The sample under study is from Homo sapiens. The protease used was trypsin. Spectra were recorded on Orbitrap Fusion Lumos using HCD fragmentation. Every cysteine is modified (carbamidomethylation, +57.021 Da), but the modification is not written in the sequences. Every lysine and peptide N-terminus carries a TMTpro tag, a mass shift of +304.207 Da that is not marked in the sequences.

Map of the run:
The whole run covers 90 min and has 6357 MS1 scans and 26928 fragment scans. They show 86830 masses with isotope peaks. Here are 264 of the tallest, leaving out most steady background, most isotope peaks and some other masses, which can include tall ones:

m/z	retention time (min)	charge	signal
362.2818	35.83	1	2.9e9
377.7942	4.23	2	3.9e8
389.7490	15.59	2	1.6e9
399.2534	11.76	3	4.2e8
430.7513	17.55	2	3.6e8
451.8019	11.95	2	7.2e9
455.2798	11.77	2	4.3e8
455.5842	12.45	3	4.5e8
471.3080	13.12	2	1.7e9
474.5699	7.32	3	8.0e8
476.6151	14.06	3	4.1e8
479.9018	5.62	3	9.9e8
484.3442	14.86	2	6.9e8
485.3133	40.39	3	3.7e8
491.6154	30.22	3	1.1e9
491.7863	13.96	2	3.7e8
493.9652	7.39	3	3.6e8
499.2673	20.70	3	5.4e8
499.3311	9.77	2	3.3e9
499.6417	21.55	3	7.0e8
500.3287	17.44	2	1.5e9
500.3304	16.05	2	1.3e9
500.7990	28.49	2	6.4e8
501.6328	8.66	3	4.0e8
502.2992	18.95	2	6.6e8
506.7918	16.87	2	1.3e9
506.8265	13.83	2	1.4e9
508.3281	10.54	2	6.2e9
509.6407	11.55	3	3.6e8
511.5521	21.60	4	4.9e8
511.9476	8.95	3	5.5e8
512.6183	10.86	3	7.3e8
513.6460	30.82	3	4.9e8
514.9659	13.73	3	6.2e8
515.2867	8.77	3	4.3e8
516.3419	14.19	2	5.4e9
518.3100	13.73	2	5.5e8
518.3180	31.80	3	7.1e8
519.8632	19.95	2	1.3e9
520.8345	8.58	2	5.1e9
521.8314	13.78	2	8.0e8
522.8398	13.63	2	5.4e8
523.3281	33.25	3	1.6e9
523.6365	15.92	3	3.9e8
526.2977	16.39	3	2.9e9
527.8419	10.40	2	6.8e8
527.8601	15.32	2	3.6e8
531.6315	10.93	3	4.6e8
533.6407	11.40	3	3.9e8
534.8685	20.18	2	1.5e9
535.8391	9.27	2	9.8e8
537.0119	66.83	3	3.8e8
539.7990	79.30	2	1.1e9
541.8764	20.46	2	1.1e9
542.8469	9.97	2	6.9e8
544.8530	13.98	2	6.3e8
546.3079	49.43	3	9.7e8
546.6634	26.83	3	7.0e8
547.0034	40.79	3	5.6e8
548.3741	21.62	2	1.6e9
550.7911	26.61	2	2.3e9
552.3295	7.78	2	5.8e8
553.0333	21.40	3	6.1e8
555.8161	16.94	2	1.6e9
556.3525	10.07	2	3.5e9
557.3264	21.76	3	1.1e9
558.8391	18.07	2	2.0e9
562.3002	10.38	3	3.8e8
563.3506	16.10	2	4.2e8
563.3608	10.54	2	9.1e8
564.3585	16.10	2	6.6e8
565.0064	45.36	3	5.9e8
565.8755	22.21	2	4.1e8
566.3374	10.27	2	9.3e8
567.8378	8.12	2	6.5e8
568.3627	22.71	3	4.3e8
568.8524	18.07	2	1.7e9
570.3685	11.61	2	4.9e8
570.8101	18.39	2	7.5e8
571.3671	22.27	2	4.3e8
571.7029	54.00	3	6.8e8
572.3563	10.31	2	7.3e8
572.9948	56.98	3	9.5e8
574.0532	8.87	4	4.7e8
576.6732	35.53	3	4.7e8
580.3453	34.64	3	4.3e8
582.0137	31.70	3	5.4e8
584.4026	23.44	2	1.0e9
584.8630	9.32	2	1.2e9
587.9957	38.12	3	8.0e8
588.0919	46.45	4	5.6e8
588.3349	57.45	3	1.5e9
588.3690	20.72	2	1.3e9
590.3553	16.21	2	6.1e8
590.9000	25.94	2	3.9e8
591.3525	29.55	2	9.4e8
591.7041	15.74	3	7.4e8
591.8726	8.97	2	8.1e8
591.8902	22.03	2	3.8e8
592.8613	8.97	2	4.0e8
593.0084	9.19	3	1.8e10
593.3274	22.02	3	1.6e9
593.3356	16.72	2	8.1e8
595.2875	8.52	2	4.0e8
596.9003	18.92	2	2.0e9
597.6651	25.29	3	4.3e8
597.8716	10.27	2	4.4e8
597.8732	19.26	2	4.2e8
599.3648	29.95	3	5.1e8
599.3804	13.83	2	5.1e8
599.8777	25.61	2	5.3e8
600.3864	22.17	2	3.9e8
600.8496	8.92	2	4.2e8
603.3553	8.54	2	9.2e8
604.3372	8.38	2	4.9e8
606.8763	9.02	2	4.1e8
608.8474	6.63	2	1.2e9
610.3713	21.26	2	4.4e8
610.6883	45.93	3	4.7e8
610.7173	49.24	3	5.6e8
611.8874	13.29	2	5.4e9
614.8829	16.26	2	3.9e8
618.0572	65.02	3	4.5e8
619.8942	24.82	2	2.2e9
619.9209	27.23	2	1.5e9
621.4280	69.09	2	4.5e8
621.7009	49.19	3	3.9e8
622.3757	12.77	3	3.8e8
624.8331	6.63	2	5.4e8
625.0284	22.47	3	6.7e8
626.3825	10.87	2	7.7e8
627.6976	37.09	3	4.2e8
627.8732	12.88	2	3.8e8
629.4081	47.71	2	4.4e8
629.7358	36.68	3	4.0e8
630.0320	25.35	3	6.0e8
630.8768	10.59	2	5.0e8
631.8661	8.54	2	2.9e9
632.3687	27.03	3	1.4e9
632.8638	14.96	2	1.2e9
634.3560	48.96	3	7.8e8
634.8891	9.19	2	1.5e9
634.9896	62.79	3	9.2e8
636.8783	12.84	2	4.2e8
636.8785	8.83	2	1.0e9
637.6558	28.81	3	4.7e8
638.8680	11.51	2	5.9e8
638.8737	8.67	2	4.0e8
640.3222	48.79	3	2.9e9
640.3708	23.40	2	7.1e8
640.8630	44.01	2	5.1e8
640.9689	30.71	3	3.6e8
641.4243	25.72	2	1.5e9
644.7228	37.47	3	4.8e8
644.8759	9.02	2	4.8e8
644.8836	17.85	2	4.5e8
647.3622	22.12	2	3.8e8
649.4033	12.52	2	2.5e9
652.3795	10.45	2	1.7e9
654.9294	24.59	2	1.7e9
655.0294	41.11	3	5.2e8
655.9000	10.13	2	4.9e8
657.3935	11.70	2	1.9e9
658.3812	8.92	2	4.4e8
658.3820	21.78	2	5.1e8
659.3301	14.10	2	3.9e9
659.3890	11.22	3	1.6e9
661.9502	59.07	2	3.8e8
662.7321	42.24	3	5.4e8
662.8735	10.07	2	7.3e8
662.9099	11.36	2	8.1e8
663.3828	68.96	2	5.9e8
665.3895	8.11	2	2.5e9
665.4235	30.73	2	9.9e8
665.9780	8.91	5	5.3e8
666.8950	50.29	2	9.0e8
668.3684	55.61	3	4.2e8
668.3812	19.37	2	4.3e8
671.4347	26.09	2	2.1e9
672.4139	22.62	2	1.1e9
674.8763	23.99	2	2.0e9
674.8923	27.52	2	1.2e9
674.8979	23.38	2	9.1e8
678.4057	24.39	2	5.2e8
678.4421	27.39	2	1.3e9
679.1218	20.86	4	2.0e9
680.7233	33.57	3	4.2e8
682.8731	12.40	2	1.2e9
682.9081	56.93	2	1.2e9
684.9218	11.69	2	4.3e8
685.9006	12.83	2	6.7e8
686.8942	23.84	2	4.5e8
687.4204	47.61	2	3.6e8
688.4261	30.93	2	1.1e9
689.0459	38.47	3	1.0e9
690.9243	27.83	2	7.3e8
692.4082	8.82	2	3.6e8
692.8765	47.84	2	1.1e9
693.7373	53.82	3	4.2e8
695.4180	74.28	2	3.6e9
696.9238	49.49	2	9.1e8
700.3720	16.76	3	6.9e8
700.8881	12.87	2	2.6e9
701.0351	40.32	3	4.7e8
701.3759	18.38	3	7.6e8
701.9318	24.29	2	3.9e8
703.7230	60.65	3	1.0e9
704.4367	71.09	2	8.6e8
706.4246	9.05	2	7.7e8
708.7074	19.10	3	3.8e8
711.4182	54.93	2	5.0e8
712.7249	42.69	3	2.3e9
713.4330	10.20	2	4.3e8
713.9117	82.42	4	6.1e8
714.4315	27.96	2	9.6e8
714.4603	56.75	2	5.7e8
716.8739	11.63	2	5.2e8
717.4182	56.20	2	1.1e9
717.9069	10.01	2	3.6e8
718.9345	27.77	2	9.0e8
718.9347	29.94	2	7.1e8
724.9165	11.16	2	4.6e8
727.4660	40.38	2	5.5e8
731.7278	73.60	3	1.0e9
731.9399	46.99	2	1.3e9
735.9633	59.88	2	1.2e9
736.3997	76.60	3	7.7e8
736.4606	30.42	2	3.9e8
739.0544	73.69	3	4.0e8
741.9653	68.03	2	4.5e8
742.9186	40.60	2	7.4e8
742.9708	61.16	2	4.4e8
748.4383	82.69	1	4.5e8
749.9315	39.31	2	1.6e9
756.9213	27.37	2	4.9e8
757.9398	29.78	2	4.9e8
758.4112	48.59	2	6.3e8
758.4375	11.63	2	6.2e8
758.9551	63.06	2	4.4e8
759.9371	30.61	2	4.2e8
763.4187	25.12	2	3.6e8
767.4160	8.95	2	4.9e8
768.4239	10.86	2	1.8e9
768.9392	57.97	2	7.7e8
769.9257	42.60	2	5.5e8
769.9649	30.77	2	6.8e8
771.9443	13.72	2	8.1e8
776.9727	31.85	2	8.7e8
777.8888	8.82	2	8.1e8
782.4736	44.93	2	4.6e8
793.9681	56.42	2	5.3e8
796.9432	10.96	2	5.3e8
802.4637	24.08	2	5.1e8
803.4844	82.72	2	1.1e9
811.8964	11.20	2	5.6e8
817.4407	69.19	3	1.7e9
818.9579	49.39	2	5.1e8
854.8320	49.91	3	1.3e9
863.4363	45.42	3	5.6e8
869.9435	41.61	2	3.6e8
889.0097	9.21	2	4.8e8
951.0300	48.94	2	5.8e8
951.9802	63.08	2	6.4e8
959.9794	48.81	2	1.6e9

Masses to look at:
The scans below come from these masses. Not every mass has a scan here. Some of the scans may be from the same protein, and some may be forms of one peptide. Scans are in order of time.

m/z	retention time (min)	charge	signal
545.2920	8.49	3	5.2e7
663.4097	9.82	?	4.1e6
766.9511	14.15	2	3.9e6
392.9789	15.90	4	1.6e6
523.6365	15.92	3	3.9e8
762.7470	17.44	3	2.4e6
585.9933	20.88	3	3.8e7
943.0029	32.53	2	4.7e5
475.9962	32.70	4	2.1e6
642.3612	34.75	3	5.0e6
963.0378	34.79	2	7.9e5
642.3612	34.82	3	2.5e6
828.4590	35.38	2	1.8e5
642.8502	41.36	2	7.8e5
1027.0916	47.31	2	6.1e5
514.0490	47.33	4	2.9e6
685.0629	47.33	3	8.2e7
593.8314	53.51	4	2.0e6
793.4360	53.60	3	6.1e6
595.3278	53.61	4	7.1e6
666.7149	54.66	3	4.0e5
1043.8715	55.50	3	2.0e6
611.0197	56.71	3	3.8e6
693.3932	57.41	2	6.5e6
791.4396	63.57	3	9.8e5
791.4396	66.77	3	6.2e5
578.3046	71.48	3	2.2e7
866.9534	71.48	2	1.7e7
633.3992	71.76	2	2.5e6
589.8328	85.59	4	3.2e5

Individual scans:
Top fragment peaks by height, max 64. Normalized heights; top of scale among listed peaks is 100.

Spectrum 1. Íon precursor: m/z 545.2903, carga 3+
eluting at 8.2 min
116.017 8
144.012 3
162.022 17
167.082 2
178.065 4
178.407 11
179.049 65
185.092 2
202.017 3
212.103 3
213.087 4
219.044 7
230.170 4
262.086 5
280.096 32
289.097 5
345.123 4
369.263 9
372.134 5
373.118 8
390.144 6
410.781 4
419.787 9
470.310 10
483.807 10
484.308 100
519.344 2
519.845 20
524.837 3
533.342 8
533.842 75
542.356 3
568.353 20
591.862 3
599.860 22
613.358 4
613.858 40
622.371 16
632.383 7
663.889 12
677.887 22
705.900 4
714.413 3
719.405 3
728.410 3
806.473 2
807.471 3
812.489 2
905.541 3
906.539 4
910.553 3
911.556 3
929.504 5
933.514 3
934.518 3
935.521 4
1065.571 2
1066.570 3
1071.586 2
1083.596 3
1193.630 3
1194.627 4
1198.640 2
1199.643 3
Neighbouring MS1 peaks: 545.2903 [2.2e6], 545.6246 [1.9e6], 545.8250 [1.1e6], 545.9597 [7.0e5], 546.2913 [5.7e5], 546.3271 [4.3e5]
Peak identities: 179.049 (y1 +C); 280.096 (y2 +T); 369.263 (b1++ +K); 419.787 (b2++ +T); 484.308 (b3++ +E); 533.842 (b4++ +V); 613.858 (b5++ +C); 677.887 (b6++ +Q); 728.410 (b7++ +T); 262.086 (y2-H2O); 390.144 (y3-H2O); 410.781 (b2-H2O++); 524.837 (b4-H2O++); 719.405 (b7-H2O++); 289.097 (internal CQ)
Rank 1: KTEVCQTC, 99%
Source protein: Pre-mRNA-splicing factor RBM22 (RBM22, Q9NW64)

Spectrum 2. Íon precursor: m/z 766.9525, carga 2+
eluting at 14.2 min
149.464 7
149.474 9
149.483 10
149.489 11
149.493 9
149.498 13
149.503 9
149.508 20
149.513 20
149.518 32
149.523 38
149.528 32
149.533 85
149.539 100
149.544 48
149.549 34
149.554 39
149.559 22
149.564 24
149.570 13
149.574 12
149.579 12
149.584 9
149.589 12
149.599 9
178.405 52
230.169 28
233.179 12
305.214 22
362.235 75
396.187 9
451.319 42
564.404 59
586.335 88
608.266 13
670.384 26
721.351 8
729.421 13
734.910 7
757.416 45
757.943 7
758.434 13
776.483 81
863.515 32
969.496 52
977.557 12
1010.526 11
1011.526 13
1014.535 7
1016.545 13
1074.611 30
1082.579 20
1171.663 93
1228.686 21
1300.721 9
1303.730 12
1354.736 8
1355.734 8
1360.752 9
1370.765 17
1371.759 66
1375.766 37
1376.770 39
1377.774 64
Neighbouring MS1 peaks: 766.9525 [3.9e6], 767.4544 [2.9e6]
Peak identities: 451.319 (y1 +K); 564.404 (y2 +L); 776.483 (y4 +PD); 863.515 (y5 +S); 977.557 (y6 +N); 1074.611 (y7 +P); 1171.663 (y8 +P); 586.335 (y8++); 362.235 (b1 +G); 670.384 (b4 +PPN); 757.416 (b5 +S); 969.496 (b7 +PD); 1082.579 (b8 +L); 729.421 (a5); 757.943 (p-H2O++); 758.434 (p-NH3++); 396.187 (internal PPNS); 608.266 (internal PPNSPD); 305.214 (tag ion)
Rank 1: GPPNSPDLK, 99%
Source protein: Rho guanine nucleotide exchange factor 18 (ARHGEF18, Q6ZSZ5)

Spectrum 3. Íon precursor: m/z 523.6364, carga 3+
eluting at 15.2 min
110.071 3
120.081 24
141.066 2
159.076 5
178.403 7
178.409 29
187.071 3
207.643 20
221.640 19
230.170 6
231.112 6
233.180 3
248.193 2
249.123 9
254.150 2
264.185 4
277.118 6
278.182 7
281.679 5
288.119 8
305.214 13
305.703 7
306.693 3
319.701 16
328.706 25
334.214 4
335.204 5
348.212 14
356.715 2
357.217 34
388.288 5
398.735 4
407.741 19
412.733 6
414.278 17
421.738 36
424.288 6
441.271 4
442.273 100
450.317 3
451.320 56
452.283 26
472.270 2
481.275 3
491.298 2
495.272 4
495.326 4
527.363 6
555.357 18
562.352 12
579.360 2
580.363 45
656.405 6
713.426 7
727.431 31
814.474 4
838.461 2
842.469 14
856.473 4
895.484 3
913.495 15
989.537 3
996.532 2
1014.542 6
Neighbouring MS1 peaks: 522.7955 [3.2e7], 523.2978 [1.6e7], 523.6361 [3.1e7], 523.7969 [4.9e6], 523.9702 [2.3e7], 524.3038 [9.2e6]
Peak identities: 451.320 (y1 +K); 580.363 (y2 +E); 727.431 (y3 +F); 856.473 (y4 +E); 913.495 (y5 +G); 1014.542 (y6 +T); 442.273 (b1 +H); 221.640 (b1++); 555.357 (b2 +L); 278.182 (b2++); 656.405 (b3 +T); 328.706 (b3++); 713.426 (b4 +G); 357.217 (b4++); 842.469 (b5 +E); 421.738 (b5++); 989.537 (b6 +F); 495.272 (b6++); 562.352 (y2-H2O); 281.679 (y2-H2O++); 838.461 (y4-H2O); 895.484 (y5-H2O); 996.532 (y6-H2O); 319.701 (b3-H2O++); 348.212 (b4-H2O++); 412.733 (b5-H2O++); 414.278 (a1); 527.363 (a2); 814.474 (a5); 141.066 (internal TG-H2O); 159.076 (internal TG); 187.071 (internal GE); 249.123 (internal EF-CO); 277.118 (internal EF); 288.119 (internal TGE); 110.071 (Imm-H); 120.081 (Imm-F); 305.214 (tag ion)
Rank 1: HLTGEFEK, 99%
Source protein: GTP-binding nuclear protein Ran (RAN, P62826)

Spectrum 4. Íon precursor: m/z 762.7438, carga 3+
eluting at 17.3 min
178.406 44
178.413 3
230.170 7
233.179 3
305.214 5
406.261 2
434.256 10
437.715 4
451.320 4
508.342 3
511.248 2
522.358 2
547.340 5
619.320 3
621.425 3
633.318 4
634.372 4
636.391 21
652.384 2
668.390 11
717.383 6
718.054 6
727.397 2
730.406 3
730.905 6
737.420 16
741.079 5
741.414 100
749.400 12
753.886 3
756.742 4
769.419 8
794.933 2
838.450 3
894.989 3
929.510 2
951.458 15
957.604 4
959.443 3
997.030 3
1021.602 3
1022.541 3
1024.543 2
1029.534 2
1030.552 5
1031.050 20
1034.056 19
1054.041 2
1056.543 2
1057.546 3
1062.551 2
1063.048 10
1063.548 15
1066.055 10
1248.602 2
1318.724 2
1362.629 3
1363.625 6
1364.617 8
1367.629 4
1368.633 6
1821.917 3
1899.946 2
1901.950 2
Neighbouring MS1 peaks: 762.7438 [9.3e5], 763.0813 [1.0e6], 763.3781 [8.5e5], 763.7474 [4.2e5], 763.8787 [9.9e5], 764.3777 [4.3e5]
Peak identities: 451.320 (y1 +K); 508.342 (y2 +G); 621.425 (y3 +L); 1021.602 (y7); 668.390 (y10++ +GTR); 769.419 (y12++ +SD); 434.256 (b1 +E); 547.340 (b2 +I); 634.372 (b3 +S); 749.400 (b4 +N(deam)); 951.458 (b6 +SD); 633.318 (b9++ +GTR); 957.604 (y7-CH4SO); 636.391 (y10-CH4SO++); 737.420 (y12-CH4SO++); 1248.602 (b9-NH3); 406.261 (a1); 741.414 (p-CH4SO+++); 756.742 (p-H2O+++); 305.214 (tag ion)
Rank 1: EISN(deam)SDGTRPVGM(ox)LGK, 98%
Source protein: Pre-mRNA-splicing factor RBM22 (RBM22, Q9NW64)

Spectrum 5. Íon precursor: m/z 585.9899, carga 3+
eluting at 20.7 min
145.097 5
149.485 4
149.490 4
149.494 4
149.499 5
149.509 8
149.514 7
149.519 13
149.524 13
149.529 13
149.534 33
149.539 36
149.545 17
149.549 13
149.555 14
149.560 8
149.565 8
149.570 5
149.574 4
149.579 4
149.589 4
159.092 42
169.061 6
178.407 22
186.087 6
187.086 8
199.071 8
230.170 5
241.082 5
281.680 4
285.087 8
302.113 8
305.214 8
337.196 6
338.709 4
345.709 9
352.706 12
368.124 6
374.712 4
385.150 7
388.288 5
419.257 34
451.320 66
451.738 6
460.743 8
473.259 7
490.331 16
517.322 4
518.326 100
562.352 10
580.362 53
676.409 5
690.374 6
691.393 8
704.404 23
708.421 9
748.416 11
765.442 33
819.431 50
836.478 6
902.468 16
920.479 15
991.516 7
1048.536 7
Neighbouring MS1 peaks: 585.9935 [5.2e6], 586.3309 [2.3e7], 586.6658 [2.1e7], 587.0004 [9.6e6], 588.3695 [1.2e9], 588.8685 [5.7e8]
Peak identities: 451.320 (y1 +K); 580.362 (y2 +E); 708.421 (y3 +Q); 765.442 (y4 +G); 836.478 (y5 +A); 419.257 (b1 +N); 518.326 (b2 +V); 704.404 (b3 +W); 819.431 (b4 +D); 920.479 (b5 +T); 991.516 (b6 +A); 1048.536 (b7 +G); 562.352 (y2-H2O); 281.680 (y2-H2O++); 691.393 (y3-NH3); 345.709 (y3-H2O++); 748.416 (y4-NH3); 374.712 (y4-NH3++); 902.468 (b5-H2O); 490.331 (a2); 676.409 (a3); 186.087 (internal GQ); 302.113 (internal WD); 159.092 (Imm-W); 305.214 (tag ion)
Rank 1: NVWDTAGQEK, 99%
Source protein: GTP-binding nuclear protein Ran (RAN, P62826)

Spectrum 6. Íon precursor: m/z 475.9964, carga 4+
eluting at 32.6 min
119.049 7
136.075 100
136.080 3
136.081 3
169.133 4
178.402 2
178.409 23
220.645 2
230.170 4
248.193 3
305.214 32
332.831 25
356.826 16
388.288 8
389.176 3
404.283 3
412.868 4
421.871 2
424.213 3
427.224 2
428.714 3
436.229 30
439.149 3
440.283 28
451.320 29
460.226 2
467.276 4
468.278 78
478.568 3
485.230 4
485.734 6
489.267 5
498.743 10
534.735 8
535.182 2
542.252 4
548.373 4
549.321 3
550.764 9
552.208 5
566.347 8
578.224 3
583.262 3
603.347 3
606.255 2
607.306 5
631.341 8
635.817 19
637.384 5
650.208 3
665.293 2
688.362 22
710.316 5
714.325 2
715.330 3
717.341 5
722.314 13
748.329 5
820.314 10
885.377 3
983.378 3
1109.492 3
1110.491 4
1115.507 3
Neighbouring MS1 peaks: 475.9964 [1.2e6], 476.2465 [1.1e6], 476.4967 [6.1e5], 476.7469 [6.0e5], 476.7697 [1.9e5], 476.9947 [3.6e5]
Peak identities: 451.320 (y1 +K); 566.347 (y2 +D); 637.384 (y3 +A); 550.764 (y7++); 607.306 (y8++ +I); 635.817 (y9++ +G); 468.278 (b1 +Y); 631.341 (b2 +Y); 688.362 (b3 +G); 549.321 (y2-NH3); 485.230 (y6-NH3++); 542.252 (y7-NH3++); 440.283 (a1); 603.347 (a2); 136.075 (Imm-Y); 305.214 (tag ion)
Rank 1: YYGINDPVADK, carrying a calcium ion in place of two protons (+37.947 Da) at an undetermined site, 90%
Source protein: Pre-mRNA-splicing factor RBM22 (RBM22, Q9NW64)

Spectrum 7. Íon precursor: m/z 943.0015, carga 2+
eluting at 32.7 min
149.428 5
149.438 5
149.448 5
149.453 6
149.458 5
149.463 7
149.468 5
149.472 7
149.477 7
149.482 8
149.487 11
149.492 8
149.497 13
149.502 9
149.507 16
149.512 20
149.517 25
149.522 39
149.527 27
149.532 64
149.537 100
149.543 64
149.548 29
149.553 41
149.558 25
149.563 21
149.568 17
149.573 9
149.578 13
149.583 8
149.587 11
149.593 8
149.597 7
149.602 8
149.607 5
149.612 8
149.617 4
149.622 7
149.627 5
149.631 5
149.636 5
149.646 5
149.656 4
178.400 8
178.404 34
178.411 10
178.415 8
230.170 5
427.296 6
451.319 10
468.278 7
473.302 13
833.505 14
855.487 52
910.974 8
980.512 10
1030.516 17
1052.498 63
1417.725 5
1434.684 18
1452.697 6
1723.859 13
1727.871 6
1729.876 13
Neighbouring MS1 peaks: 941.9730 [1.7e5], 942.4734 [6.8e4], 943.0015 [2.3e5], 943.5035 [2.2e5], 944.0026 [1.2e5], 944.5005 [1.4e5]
Peak identities: none made
Rank 1: no confident match

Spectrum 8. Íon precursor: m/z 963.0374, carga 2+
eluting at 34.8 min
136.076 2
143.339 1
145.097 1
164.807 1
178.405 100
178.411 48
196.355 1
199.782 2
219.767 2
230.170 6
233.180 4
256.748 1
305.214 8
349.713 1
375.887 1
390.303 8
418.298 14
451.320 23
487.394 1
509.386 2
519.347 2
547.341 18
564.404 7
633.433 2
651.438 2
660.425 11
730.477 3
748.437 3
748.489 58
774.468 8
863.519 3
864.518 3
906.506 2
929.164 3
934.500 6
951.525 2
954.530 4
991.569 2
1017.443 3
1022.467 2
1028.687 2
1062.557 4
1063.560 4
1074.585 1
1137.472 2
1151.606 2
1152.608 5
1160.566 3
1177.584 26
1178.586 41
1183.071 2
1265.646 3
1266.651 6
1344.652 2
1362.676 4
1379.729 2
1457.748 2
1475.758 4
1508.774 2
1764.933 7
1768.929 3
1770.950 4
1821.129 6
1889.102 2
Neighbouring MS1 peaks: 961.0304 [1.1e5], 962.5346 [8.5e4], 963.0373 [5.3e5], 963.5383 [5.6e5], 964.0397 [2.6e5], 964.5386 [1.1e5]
Peak identities: 451.320 (y1 +K); 564.404 (y2 +I); 651.438 (y3 +S); 748.489 (y4 +P); 863.519 (y5 +D); 991.569 (y6 +Q); 1151.606 (y7 +C); 1265.646 (y8 +N); 418.298 (b1 +L); 547.341 (b2 +E); 660.425 (b3 +I); 774.468 (b4 +N); 934.500 (b5 +C); 1062.557 (b6 +Q); 1177.584 (b7 +D); 730.477 (y4-H2O); 1160.566 (b7-NH3); 1344.652 (b9-NH3); 390.303 (a1); 519.347 (a2); 906.506 (a5); 954.530 (p-NH3++); 305.214 (tag ion); 1063.560 (b6 isotope)
Rank 1: LEINCQDPSIK, 99%
Source protein: Protein BANP (BANP, Q8N9N5)

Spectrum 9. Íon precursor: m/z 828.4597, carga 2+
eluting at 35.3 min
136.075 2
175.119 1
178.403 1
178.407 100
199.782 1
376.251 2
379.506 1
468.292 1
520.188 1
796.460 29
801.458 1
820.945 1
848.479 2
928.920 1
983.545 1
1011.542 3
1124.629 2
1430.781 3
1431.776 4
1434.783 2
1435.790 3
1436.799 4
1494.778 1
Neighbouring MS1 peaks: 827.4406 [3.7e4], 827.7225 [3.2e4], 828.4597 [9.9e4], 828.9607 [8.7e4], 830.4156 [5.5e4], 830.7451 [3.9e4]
Peak identities: 175.119 (y1 +R); 376.251 (b1 +A); 848.479 (b6); 1011.542 (b7 +Y); 1124.629 (b8 +I); 468.292 (y4-CH4SO); 801.458 (y7-CH4SO); 983.545 (a7); 796.460 (p-CH4SO++); 136.075 (Imm-Y)
Rank 1: AQSSLGYIPLM(ox)R, 90%
Source protein: Serine/threonine-protein kinase D2 (PRKD2, Q9BZL6)

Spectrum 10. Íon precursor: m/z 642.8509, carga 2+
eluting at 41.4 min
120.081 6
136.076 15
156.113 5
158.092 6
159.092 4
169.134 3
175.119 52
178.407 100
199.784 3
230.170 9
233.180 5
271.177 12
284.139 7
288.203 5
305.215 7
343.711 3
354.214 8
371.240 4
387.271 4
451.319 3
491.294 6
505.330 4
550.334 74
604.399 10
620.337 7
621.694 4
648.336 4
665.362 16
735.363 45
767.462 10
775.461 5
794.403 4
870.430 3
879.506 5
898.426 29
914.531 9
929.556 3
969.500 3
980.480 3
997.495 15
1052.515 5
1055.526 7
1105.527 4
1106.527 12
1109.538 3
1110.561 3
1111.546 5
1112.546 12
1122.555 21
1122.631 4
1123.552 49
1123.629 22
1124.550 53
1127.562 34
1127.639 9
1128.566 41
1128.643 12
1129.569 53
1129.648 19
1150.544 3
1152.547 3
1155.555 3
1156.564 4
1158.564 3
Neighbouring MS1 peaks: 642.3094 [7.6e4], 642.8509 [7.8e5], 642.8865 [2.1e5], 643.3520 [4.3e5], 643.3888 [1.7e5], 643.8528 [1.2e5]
Peak identities: 175.119 (y1 +R); 288.203 (y2 +L); 387.271 (y3 +V); 550.334 (y4 +Y); 665.362 (y5 +D); 794.403 (y6 +E); 491.294 (b1 +W); 620.337 (b2 +E); 735.363 (b3 +D); 898.426 (b4 +Y); 997.495 (b5 +V); 158.092 (y1-NH3); 271.177 (y2-NH3); 648.336 (y5-NH3); 870.430 (a4); 969.500 (a5); 136.076 (Imm-Y); 159.092 (Imm-W); 305.215 (tag ion)
Rank 1: WEDYVLR, 99%
Source protein: E3 ubiquitin-protein ligase MARCHF5 (MARCHF5, Q9NX47)

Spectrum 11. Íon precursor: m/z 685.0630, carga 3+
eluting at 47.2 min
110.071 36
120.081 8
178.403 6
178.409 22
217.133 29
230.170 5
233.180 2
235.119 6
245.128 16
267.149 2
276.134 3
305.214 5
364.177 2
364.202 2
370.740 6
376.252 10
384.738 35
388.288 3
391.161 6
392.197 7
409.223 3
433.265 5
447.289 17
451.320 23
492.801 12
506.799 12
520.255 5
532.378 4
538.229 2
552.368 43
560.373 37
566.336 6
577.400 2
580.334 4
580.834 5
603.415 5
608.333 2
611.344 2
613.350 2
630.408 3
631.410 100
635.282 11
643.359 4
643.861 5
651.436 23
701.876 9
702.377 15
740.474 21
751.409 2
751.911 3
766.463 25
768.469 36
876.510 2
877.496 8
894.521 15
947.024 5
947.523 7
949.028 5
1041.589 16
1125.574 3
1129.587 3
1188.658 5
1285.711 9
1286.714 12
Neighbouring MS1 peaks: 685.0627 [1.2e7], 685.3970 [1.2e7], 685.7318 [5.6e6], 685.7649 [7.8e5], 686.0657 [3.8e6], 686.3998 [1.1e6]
Peak identities: 451.320 (y1 +K); 552.368 (y2 +T); 651.436 (y3 +V); 766.463 (y4 +D); 894.521 (y5 +Q); 1041.589 (y6 +F); 1188.658 (y7 +F); 1285.711 (y8 +P); 643.359 (y8++); 376.252 (b1 +A); 447.289 (b2 +A); 560.373 (b3 +L); 631.410 (b4 +A); 768.469 (b5 +H); 384.738 (b5++); 433.265 (b6++ +P); 506.799 (b7++ +F); 580.334 (b8++ +F); 701.876 (b10++ +QD); 751.409 (b11++ +V); 876.510 (y5-H2O); 877.496 (y5-NH3); 532.378 (a3); 603.415 (a4); 740.474 (a5); 217.133 (internal PF-CO); 235.119 (internal HP); 245.128 (internal PF); 276.134 (internal FQ); 391.161 (internal FQD); 392.197 (internal PFF); 520.255 (internal PFFQ); 538.229 (internal FFQD); 635.282 (internal PFFQD); 110.071 (Imm-H); 120.081 (Imm-F); 305.214 (tag ion); 580.834 (b8++ isotope); 643.861 (y8++ isotope); 702.377 (b10++ isotope); 751.911 (b11++ isotope); 1286.714 (y8 isotope)
Rank 1: AALAHPFFQDVTK, 99%
Source protein: Cyclin-dependent kinase 2 (CDK2, P24941)

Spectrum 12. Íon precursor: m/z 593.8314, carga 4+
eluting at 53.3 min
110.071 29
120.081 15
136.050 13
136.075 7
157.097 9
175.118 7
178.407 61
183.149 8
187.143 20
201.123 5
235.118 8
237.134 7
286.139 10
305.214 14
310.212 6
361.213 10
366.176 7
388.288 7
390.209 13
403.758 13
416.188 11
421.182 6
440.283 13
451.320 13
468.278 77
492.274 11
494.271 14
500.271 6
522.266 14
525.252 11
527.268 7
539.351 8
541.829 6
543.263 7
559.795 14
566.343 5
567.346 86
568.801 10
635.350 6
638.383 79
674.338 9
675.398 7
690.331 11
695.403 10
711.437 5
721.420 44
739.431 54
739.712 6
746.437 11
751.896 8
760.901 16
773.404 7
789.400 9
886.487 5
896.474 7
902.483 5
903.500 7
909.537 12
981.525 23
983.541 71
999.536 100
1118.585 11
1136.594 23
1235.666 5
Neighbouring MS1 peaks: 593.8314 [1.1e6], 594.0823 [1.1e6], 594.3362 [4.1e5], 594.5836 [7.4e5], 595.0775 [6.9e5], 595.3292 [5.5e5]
Peak identities: 175.118 (y1 +R); 390.209 (y3 +TN); 543.263 (y4 +H(ox)); 690.331 (y5 +F); 789.400 (y6 +V); 902.483 (y7 +L); 999.536 (y8 +P); 500.271 (y8++); 1136.594 (y9 +H); 568.801 (y9++); 1235.666 (y10 +V); 760.901 (y13++ +GVE); 468.278 (b1 +Y); 567.346 (b2 +V); 638.383 (b3 +A); 739.431 (b4 +T); 909.537 (b6 +LG); 525.252 (y4-H2O); 981.525 (y8-H2O); 1118.585 (y9-H2O); 559.795 (y9-H2O++); 674.338 (y11-NH3++); 751.896 (y13-H2O++); 721.420 (b4-H2O); 440.283 (a1); 539.351 (a2); 711.437 (a4); 157.097 (internal GV); 235.118 (internal HP); 237.134 (internal VH); 286.139 (internal GVE); 310.212 (internal PLV); 366.176 (internal EVH); 110.071 (Imm-H); 120.081 (Imm-F); 136.075 (Imm-Y); 305.214 (tag ion)
Rank 1: YVATLGVEVHPLVFH(ox)TNR, 65%; YVATLGVEVH(ox)PLVFHTNR, 5%
Too few site-determining ions to place the modification firmly.
Source protein: GTP-binding nuclear protein Ran (RAN, P62826), if the peptide is right

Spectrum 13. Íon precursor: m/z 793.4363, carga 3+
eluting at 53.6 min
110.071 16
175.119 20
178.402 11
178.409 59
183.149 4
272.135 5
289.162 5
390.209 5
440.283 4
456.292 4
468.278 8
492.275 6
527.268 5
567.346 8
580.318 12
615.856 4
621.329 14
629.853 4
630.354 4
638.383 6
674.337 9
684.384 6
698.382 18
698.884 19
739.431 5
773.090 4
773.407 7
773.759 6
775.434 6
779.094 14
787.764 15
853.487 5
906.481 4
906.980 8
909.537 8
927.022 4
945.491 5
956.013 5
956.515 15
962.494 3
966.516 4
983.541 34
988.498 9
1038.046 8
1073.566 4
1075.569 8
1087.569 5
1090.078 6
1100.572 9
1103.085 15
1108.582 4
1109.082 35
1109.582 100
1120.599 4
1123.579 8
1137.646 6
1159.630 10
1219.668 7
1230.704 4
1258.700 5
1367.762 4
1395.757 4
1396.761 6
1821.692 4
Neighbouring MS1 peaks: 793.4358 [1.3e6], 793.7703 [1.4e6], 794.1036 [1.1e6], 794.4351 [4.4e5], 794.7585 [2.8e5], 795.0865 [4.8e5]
Peak identities: 175.119 (y1 +R); 289.162 (y2 +N); 390.209 (y3 +T); 527.268 (y4 +H); 674.337 (y5 +F); 773.407 (y6 +V); 983.541 (y8 +PL); 492.275 (y8++); 1120.599 (y9 +H); 1219.668 (y10 +V); 906.481 (y16++); 956.013 (y17++ +V); 468.278 (b1 +Y); 567.346 (b2 +V); 638.383 (b3 +A); 739.431 (b4 +T); 909.537 (b6 +LG); 1159.630 (b8 +VE(na)); 1258.700 (b9 +V); 1395.757 (b10 +H); 698.382 (b10++); 272.135 (y2-NH3); 966.516 (y8-NH3); 440.283 (a1); 1230.704 (a9); 1367.762 (a10); 787.764 (p-NH3+++); 110.071 (Imm-H); 698.884 (b10++ isotope); 906.980 (y16++ isotope); 1396.761 (b10 isotope)
Rank 1: YVATLGVEVHPLVFHTNR + a sodium ion in place of a proton (+21.982 Da) (site open), 90%
Source protein: GTP-binding nuclear protein Ran (RAN, P62826)

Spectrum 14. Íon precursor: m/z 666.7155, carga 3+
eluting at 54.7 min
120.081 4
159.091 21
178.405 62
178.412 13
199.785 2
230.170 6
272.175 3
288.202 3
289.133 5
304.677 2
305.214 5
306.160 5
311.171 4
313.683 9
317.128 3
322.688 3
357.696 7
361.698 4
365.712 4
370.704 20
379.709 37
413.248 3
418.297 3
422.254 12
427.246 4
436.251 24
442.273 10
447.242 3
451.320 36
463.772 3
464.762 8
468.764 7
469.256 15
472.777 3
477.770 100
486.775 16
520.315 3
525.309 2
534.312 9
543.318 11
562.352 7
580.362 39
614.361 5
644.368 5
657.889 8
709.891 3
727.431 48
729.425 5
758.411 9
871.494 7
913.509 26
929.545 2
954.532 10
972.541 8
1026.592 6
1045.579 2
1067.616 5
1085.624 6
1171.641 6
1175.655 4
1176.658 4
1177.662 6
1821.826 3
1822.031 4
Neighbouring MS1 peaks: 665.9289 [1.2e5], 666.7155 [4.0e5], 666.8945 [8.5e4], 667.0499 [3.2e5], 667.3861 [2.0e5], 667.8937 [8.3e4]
Peak identities: 451.320 (y1 +K); 580.362 (y2 +E); 727.431 (y3 +F); 913.509 (y4 +W); 1026.592 (y5 +L); 442.273 (b1 +H); 543.318 (b2 +T); 644.368 (b3 +T); 322.688 (b3++); 758.411 (b4 +N); 379.709 (b4++); 871.494 (b5 +L); 436.251 (b5++); 972.541 (b6 +T); 486.775 (b6++); 1085.624 (b7 +L); 709.891 (b9++ +WF); 562.352 (y2-H2O); 525.309 (b2-H2O); 313.683 (b3-H2O++); 370.704 (b4-H2O++); 427.246 (b5-H2O++); 954.532 (b6-H2O); 477.770 (b6-H2O++); 1067.616 (b7-H2O); 534.312 (b7-H2O++); 447.242 (internal LWF); 120.081 (Imm-F); 159.091 (Imm-W); 305.214 (tag ion)
Rank 1: HTTNLTLWFEK, 99%
Source protein: Son of sevenless homolog 1 (SOS1, Q07889) (or a close relative)

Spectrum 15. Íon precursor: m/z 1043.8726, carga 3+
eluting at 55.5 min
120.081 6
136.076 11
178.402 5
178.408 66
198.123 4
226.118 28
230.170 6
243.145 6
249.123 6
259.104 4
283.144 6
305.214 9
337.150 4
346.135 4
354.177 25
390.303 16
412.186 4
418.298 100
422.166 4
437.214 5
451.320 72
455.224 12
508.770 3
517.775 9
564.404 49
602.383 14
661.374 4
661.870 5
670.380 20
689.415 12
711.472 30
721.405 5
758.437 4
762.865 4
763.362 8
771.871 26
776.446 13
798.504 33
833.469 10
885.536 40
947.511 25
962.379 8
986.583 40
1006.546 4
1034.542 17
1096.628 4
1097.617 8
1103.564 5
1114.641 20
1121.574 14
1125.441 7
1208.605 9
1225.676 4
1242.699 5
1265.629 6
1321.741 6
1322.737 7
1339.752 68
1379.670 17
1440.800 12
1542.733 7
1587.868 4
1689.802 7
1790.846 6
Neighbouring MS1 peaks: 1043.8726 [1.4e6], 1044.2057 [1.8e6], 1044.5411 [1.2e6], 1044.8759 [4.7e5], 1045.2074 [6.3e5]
Peak identities: 451.320 (y1 +K); 564.404 (y2 +L); 711.472 (y3 +F); 798.504 (y4 +S); 885.536 (y5 +S); 986.583 (y6 +T); 1114.641 (y7 +Q); 1242.699 (y8 +Q); 1339.752 (y9 +P); 670.380 (y9++); 1440.800 (y10 +T); 1587.868 (y11 +F); 418.298 (b1 +L); 602.383 (b3 +PS); 689.415 (b4 +S); 776.446 (b5 +S); 833.469 (b6 +G); 947.511 (b7 +N); 1034.542 (b8 +S); 1121.574 (b9 +S); 1208.605 (b10 +S); 1265.629 (b11 +G); 1379.670 (b12 +N); 1542.733 (b13 +Y); 1689.802 (b14 +F); 1790.846 (b15 +T); 1096.628 (y7-H2O); 1097.617 (y7-NH3); 1225.676 (y8-NH3); 1321.741 (y9-H2O); 1322.737 (y9-NH3); 661.374 (y9-H2O++); 661.870 (y9-NH3++); 758.437 (b5-H2O); 1103.564 (b9-H2O); 390.303 (a1); 1006.546 (a8); 198.123 (internal PQ-CO); 226.118 (internal PQ); 249.123 (internal FT); 259.104 (internal SGN); 346.135 (internal SSGN); 354.177 (internal PQQ); 412.186 (internal YFT); 422.166 (internal SGNY); 455.224 (internal TPQQ); 120.081 (Imm-F); 136.076 (Imm-Y); 305.214 (tag ion)
Rank 1: LPSSSGNSSSGNYFTPQQTSSFLK, 99%
Source protein: Transcription factor SPT20 homolog (SUPT20H, Q8NEM7)

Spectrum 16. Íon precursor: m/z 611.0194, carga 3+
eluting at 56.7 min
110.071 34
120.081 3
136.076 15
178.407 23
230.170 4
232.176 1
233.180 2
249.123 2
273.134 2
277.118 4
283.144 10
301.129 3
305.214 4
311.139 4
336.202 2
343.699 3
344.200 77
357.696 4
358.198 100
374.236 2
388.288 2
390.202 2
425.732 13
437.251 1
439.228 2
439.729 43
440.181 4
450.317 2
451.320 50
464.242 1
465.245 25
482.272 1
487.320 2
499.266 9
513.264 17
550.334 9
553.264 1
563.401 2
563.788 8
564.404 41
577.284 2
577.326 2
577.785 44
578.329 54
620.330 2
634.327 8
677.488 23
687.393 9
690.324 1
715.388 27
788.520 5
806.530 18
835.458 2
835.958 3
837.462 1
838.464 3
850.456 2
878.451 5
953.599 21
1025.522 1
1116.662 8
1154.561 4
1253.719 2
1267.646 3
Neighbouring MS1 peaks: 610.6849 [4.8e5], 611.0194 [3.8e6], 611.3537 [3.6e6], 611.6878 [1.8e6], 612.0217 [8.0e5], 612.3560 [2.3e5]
Peak identities: 451.320 (y1 +K); 564.404 (y2 +L); 677.488 (y3 +L); 806.530 (y4 +E); 953.599 (y5 +F); 1116.662 (y6 +Y); 1253.719 (y7 +H); 465.245 (b1 +C); 578.329 (b2 +L); 715.388 (b3 +H); 358.198 (b3++); 878.451 (b4 +Y); 439.729 (b4++); 1025.522 (b5 +F); 513.264 (b5++); 1154.561 (b6 +E); 577.785 (b6++); 1267.646 (b7 +L); 634.327 (b7++); 788.520 (y4-H2O); 437.251 (a1); 550.334 (a2); 687.393 (a3); 850.456 (a4); 249.123 (internal FE-CO); 273.134 (internal HY-CO); 277.118 (internal FE); 283.144 (internal YF-CO); 301.129 (internal HY); 311.139 (internal YF); 390.202 (internal FEL); 440.181 (internal YFE); 553.264 (internal YFEL); 110.071 (Imm-H); 120.081 (Imm-F); 136.076 (Imm-Y); 305.214 (tag ion)
Rank 1: CLHYFELLK, 99%
Source protein: Son of sevenless homolog 1 (SOS1, Q07889)

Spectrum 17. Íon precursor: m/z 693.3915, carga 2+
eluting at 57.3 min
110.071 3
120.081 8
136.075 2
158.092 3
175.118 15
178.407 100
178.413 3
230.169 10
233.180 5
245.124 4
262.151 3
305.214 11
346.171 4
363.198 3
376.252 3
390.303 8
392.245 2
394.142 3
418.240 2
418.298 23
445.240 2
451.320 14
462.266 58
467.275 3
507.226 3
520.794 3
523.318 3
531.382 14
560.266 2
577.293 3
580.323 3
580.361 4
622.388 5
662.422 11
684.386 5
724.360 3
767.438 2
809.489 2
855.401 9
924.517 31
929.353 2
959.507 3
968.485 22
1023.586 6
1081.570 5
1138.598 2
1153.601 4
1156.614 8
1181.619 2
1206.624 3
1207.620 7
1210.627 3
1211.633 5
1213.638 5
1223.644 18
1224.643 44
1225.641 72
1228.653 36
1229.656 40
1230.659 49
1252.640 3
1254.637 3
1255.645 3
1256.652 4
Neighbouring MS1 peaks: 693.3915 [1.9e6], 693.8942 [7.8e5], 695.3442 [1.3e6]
Peak identities: 175.118 (y1 +R); 262.151 (y2 +S); 363.198 (y3 +T); 462.266 (y4 +V); 577.293 (y5 +D); 724.360 (y6 +F); 855.401 (y7 +M); 968.485 (y8 +I); 418.298 (b1 +I); 531.382 (b2 +I); 662.422 (b3 +M); 809.489 (b4 +F); 924.517 (b5 +D); 1023.586 (b6 +V); 158.092 (y1-NH3); 245.124 (y2-NH3); 346.171 (y3-NH3); 445.240 (y4-NH3); 560.266 (y5-NH3); 390.303 (a1); 684.386 (p-H2O++); 394.142 (internal MFD); 507.226 (internal IMFD); 120.081 (Imm-F); 305.214 (tag ion)
Rank 1: IIMFDVTSR, 99%
Source protein: GTP-binding nuclear protein Ran (RAN, P62826)

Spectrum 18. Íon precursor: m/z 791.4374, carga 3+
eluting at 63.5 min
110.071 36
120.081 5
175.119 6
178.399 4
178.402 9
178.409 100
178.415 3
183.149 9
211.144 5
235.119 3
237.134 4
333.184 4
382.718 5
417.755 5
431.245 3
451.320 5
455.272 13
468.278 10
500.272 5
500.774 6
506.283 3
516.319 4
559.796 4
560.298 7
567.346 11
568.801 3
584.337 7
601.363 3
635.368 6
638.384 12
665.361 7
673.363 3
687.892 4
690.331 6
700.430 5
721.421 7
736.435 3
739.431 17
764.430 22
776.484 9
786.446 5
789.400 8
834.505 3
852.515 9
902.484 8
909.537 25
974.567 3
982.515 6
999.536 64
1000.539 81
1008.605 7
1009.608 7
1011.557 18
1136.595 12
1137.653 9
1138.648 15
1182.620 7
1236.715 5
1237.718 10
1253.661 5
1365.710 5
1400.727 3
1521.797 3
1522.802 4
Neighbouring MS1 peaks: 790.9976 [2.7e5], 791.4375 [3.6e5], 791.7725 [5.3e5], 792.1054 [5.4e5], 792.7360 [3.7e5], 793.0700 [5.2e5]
Relative to scan 13, the neutral mass is about 6.00 Da lighter. Shared peaks include scan 13's b1, b2, b3, b4, b6 and y1.
Peak identities: 175.119 (y1 +R); 690.331 (y5); 789.400 (y6 +V); 902.484 (y7 +L); 999.536 (y8 +P); 500.272 (y8++); 1136.595 (y9 +H); 568.801 (y9++); 468.278 (b1 +Y); 567.346 (b2 +V); 638.384 (b3 +A); 739.431 (b4 +T); 852.515 (b5 +L); 909.537 (b6 +G); 1008.605 (b7 +V); 1137.653 (b8 +E); 1236.715 (b9 +V); 982.515 (y8-NH3); 559.796 (y9-H2O++); 721.421 (b4-H2O); 834.505 (b5-H2O); 183.149 (internal PL-CO); 211.144 (internal PL); 235.119 (internal HP); 237.134 (internal VH); 110.071 (Imm-H); 120.081 (Imm-F); 500.774 (y8++ isotope); 1009.608 (b7 isotope)
Rank 1: YVATLGVEVHPLVFH(ox)TNR, 70%
Source protein: GTP-binding nuclear protein Ran (RAN, P62826), if the peptide is right

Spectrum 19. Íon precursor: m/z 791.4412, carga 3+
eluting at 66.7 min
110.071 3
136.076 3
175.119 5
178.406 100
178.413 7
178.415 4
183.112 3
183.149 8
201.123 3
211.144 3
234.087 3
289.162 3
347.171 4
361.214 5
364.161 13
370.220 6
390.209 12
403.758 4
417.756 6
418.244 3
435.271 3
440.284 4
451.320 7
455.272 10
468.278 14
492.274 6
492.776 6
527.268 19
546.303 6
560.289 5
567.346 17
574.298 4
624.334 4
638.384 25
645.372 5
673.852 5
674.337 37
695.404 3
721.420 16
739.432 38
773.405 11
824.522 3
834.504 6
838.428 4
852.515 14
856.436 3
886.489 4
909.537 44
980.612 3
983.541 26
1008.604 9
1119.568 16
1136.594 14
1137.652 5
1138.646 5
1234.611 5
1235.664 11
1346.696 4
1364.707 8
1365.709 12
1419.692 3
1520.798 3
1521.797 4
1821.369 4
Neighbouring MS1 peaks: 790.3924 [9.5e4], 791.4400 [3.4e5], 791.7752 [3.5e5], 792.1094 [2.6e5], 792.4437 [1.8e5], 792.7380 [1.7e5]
Relative to scan 13, this peptide measures about 5.99 Da lighter. Shared peaks include scan 13's y1, y2, y3, y4, y5, y6, y8 and y8++.
Peak identities: 175.119 (y1 +R); 289.162 (y2 +N); 390.209 (y3 +T); 527.268 (y4 +H); 674.337 (y5 +F); 773.405 (y6 +V); 886.489 (y7 +L); 983.541 (y8 +P); 492.274 (y8++); 1136.594 (y9 +H(ox)); 1235.664 (y10 +V); 1364.707 (y11 +E); 1520.798 (y13 +GV); 468.278 (b1 +Y); 567.346 (b2 +V); 638.384 (b3 +A); 739.432 (b4 +T); 852.515 (b5 +L); 909.537 (b6 +G); 1008.604 (b7 +V); 1137.652 (b8 +E); 1119.568 (y9-NH3); 560.289 (y9-NH3++); 1346.696 (y11-H2O); 673.852 (y11-H2O++); 721.420 (b4-H2O); 834.504 (b5-H2O); 440.284 (a1); 824.522 (a5); 980.612 (a7); 183.149 (internal PL-CO); 211.144 (internal PL); 110.071 (Imm-H); 136.076 (Imm-Y); 492.776 (y8++ isotope); 1365.709 (y11 isotope); 1521.797 (y13 isotope)
Rank 1: YVATLGVEVH(ox)PLVFHTNR, 90%
Source protein: GTP-binding nuclear protein Ran (RAN, P62826)

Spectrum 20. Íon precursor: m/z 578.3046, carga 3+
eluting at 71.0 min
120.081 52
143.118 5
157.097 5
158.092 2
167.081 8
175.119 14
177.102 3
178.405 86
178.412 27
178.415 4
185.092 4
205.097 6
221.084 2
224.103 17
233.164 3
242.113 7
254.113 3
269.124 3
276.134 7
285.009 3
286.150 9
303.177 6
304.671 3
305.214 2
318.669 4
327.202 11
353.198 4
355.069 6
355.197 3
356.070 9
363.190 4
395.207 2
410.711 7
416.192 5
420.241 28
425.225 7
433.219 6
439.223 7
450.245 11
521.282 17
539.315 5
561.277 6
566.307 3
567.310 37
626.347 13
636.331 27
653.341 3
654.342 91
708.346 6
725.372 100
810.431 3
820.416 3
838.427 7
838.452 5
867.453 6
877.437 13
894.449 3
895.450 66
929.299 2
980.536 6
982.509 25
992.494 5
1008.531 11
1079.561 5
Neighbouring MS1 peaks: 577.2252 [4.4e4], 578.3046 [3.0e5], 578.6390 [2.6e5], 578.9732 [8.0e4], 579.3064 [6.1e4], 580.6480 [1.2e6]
Peak identities: 175.119 (y1 +R); 303.177 (y2 +Q); 450.245 (y3 +F); 521.282 (y4 +A); 725.372 (y6 +FG); 363.190 (y6++); 838.452 (y7 +I); 982.509 (y9 +SG); 1079.561 (y10 +P); 420.241 (b1 +D); 567.310 (b2 +F); 654.342 (b3 +S); 838.427 (b5 +PS); 895.450 (b6 +G); 1008.531 (b7 +I); 158.092 (y1-NH3); 286.150 (y2-NH3); 433.219 (y3-NH3); 561.277 (y5-NH3); 708.346 (y6-NH3); 636.331 (b3-H2O); 820.416 (b5-H2O); 877.437 (b6-H2O); 539.315 (a2); 626.347 (a3); 810.431 (a5); 867.453 (a6); 980.536 (a7); 157.097 (internal SP-CO); 167.081 (internal SP-H2O); 177.102 (internal FG-CO); 185.092 (internal SP); 205.097 (internal FG); 224.103 (internal PSG-H2O); 242.113 (internal PSG); 276.134 (internal FQ); 355.197 (internal PSGI); 120.081 (Imm-F); 305.214 (tag ion)
Rank 1: DFSPSGIFGAFQR, 99%
Source protein: ATP synthase F(0) complex subunit f, mitochondrial (ATP5MF, P56134)

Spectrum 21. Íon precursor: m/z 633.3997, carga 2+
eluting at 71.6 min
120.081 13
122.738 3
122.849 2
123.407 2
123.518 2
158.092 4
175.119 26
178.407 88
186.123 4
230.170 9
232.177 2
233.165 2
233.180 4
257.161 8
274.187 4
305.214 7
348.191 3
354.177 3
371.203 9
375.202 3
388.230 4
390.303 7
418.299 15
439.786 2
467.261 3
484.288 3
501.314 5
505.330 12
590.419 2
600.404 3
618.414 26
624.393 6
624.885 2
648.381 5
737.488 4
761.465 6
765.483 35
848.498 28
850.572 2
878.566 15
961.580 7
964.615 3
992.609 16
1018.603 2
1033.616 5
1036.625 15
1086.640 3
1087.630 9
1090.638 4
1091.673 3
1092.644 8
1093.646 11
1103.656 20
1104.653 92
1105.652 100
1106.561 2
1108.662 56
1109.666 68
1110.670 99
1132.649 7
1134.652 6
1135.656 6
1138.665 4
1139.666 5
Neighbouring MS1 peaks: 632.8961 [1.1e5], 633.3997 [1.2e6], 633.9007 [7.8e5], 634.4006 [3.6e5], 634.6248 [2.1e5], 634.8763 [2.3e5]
Peak identities: 175.119 (y1 +R); 274.187 (y2 +V); 388.230 (y3 +N); 501.314 (y4 +L); 648.381 (y5 +F); 761.465 (y6 +L); 848.498 (y7 +S); 418.299 (b1 +L); 505.330 (b2 +S); 618.414 (b3 +L); 765.483 (b4 +F); 878.566 (b5 +L); 992.609 (b6 +N); 1091.673 (b7 +V); 158.092 (y1-NH3); 257.161 (y2-NH3); 371.203 (y3-NH3); 484.288 (y4-NH3); 600.404 (b3-H2O); 390.303 (a1); 590.419 (a3); 737.488 (a4); 850.572 (a5); 964.615 (a6); 624.393 (p-H2O++); 624.885 (p-NH3++); 348.191 (internal SLF); 375.202 (internal FLN); 120.081 (Imm-F); 305.214 (tag ion)
Rank 1: LSLFLNVR, 99%
Source protein: Myeloid differentiation primary response protein MyD88 (MYD88, Q99836)

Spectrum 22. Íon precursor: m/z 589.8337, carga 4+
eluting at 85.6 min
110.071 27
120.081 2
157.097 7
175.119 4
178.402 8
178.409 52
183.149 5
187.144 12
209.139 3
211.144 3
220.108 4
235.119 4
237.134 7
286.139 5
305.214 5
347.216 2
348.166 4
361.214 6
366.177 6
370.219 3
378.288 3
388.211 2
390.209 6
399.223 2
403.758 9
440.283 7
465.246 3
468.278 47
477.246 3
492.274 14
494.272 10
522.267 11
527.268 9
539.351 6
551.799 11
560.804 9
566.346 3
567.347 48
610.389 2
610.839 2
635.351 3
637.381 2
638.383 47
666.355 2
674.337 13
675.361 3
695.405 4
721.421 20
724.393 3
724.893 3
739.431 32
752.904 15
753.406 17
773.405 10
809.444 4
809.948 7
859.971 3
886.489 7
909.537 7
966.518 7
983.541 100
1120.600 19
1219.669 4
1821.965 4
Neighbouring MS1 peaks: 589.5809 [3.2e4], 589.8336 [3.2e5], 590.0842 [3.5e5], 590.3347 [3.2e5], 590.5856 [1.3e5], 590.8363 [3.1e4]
Relative to scan 19, the neutral mass is about 16.00 Da lighter. Shared peaks include scan 19's y1, y3, y4, y5, y6, y7, y8 and y8++. Shifted by that mass: that scan's y9 to 1120.600, y10 to 1219.669.
Peak identities: 175.119 (y1 +R); 390.209 (y3 +TN); 527.268 (y4 +H); 674.337 (y5 +F); 773.405 (y6 +V); 886.489 (y7 +L); 983.541 (y8 +P); 492.274 (y8++); 1120.600 (y9 +H); 560.804 (y9++); 1219.669 (y10 +V); 724.393 (y12++ +VE); 752.904 (y13++ +G); 809.444 (y14++ +L); 859.971 (y15++ +T); 468.278 (b1 +Y); 567.347 (b2 +V); 638.383 (b3 +A); 739.431 (b4 +T); 909.537 (b6 +LG); 966.518 (y8-NH3); 551.799 (y9-H2O++); 721.421 (b4-H2O); 440.283 (a1); 539.351 (a2); 610.389 (a3); 157.097 (internal GV); 183.149 (internal PL-CO); 209.139 (internal VH-CO); 211.144 (internal PL); 235.119 (internal HP); 237.134 (internal VH); 286.139 (internal GVE); 348.166 (internal EVH-H2O); 366.177 (internal EVH); 399.223 (internal LGVE); 465.246 (internal VEVH); 110.071 (Imm-H); 120.081 (Imm-F); 305.214 (tag ion); 724.893 (y12++ isotope); 753.406 (y13++ isotope); 809.948 (y14++ isotope)
Rank 1: YVATLGVEVHPLVFHTNR, 99%
Source protein: GTP-binding nuclear protein Ran (RAN, P62826)

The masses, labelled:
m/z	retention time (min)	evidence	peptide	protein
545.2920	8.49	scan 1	KTEVCQTC	RBM22
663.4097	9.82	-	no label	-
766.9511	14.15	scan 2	GPPNSPDLK	ARHGEF18
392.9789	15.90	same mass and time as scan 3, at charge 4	HLTGEFEK	RAN
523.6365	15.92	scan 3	HLTGEFEK	RAN
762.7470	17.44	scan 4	EISN(deam)SDGTRPVGM(ox)LGK	RBM22
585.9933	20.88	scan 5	NVWDTAGQEK	RAN
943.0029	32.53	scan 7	no label	-
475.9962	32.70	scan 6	YYGINDPVADK with a calcium ion in place of two protons (+37.947 Da); the site is not settled	RBM22
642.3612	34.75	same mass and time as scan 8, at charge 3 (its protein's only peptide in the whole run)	LEINCQDPSIK	BANP (rests on one peptide)
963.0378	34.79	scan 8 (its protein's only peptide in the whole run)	LEINCQDPSIK	BANP (rests on one peptide)
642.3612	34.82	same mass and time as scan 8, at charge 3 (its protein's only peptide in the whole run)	LEINCQDPSIK	BANP (rests on one peptide)
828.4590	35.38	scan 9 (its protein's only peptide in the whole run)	AQSSLGYIPLM(ox)R	PRKD2 (rests on one peptide)
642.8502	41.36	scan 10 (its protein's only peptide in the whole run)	WEDYVLR	MARCHF5 (rests on one peptide)
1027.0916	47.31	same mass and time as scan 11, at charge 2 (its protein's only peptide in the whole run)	AALAHPFFQDVTK	CDK2 (rests on one peptide)
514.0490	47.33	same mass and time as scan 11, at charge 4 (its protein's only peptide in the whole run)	AALAHPFFQDVTK	CDK2 (rests on one peptide)
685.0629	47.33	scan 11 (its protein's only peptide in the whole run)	AALAHPFFQDVTK	CDK2 (rests on one peptide)
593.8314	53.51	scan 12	YVATLGVEVHPLVFH(ox)TNR (uncertain)	RAN, if the peptide is right
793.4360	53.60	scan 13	YVATLGVEVHPLVFHTNR with a sodium ion in place of a proton (+21.982 Da) (unlocalised)	RAN
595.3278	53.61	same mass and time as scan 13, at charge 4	YVATLGVEVHPLVFHTNR, carrying a sodium ion in place of a proton (+21.982 Da) at an undetermined site	RAN
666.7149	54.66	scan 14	HTTNLTLWFEK	SOS1 (or a close relative)
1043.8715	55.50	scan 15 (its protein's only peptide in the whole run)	LPSSSGNSSSGNYFTPQQTSSFLK	SUPT20H (rests on one peptide)
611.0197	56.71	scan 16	CLHYFELLK	SOS1
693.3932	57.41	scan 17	IIMFDVTSR	RAN
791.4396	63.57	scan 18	YVATLGVEVHPLVFH(ox)TNR (uncertain)	RAN, if the peptide is right
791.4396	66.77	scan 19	YVATLGVEVH(ox)PLVFHTNR	RAN
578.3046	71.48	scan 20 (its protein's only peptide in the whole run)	DFSPSGIFGAFQR	ATP5MF (rests on one peptide)
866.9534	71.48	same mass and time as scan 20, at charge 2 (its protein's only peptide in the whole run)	DFSPSGIFGAFQR	ATP5MF (rests on one peptide)
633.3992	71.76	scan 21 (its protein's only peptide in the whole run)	LSLFLNVR	MYD88 (rests on one peptide)
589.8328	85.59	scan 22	YVATLGVEVHPLVFHTNR	RAN

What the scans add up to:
- Scans 1, 4 and 6: 3 peptides of Pre-mRNA-splicing factor RBM22 (RBM22, Q9NW64). These scans cover residues 67-74, 124-139 and 202-212 of its 420 residues.
- Scans 3, 5, 13, 17, 19 and 22: 4 peptides of GTP-binding nuclear protein Ran (RAN, P62826). These scans cover residues 30-37, 39-56, 62-71 and 87-95 of its 216 residues. Scans 12 and 18 may belong here too.
- Scans 14 and 16: 2 peptides of Son of sevenless homolog 1 (SOS1, Q07889). These scans cover residues 350-358 and 827-837 of its 1333 residues. 1 of the peptides could also come from a close relative.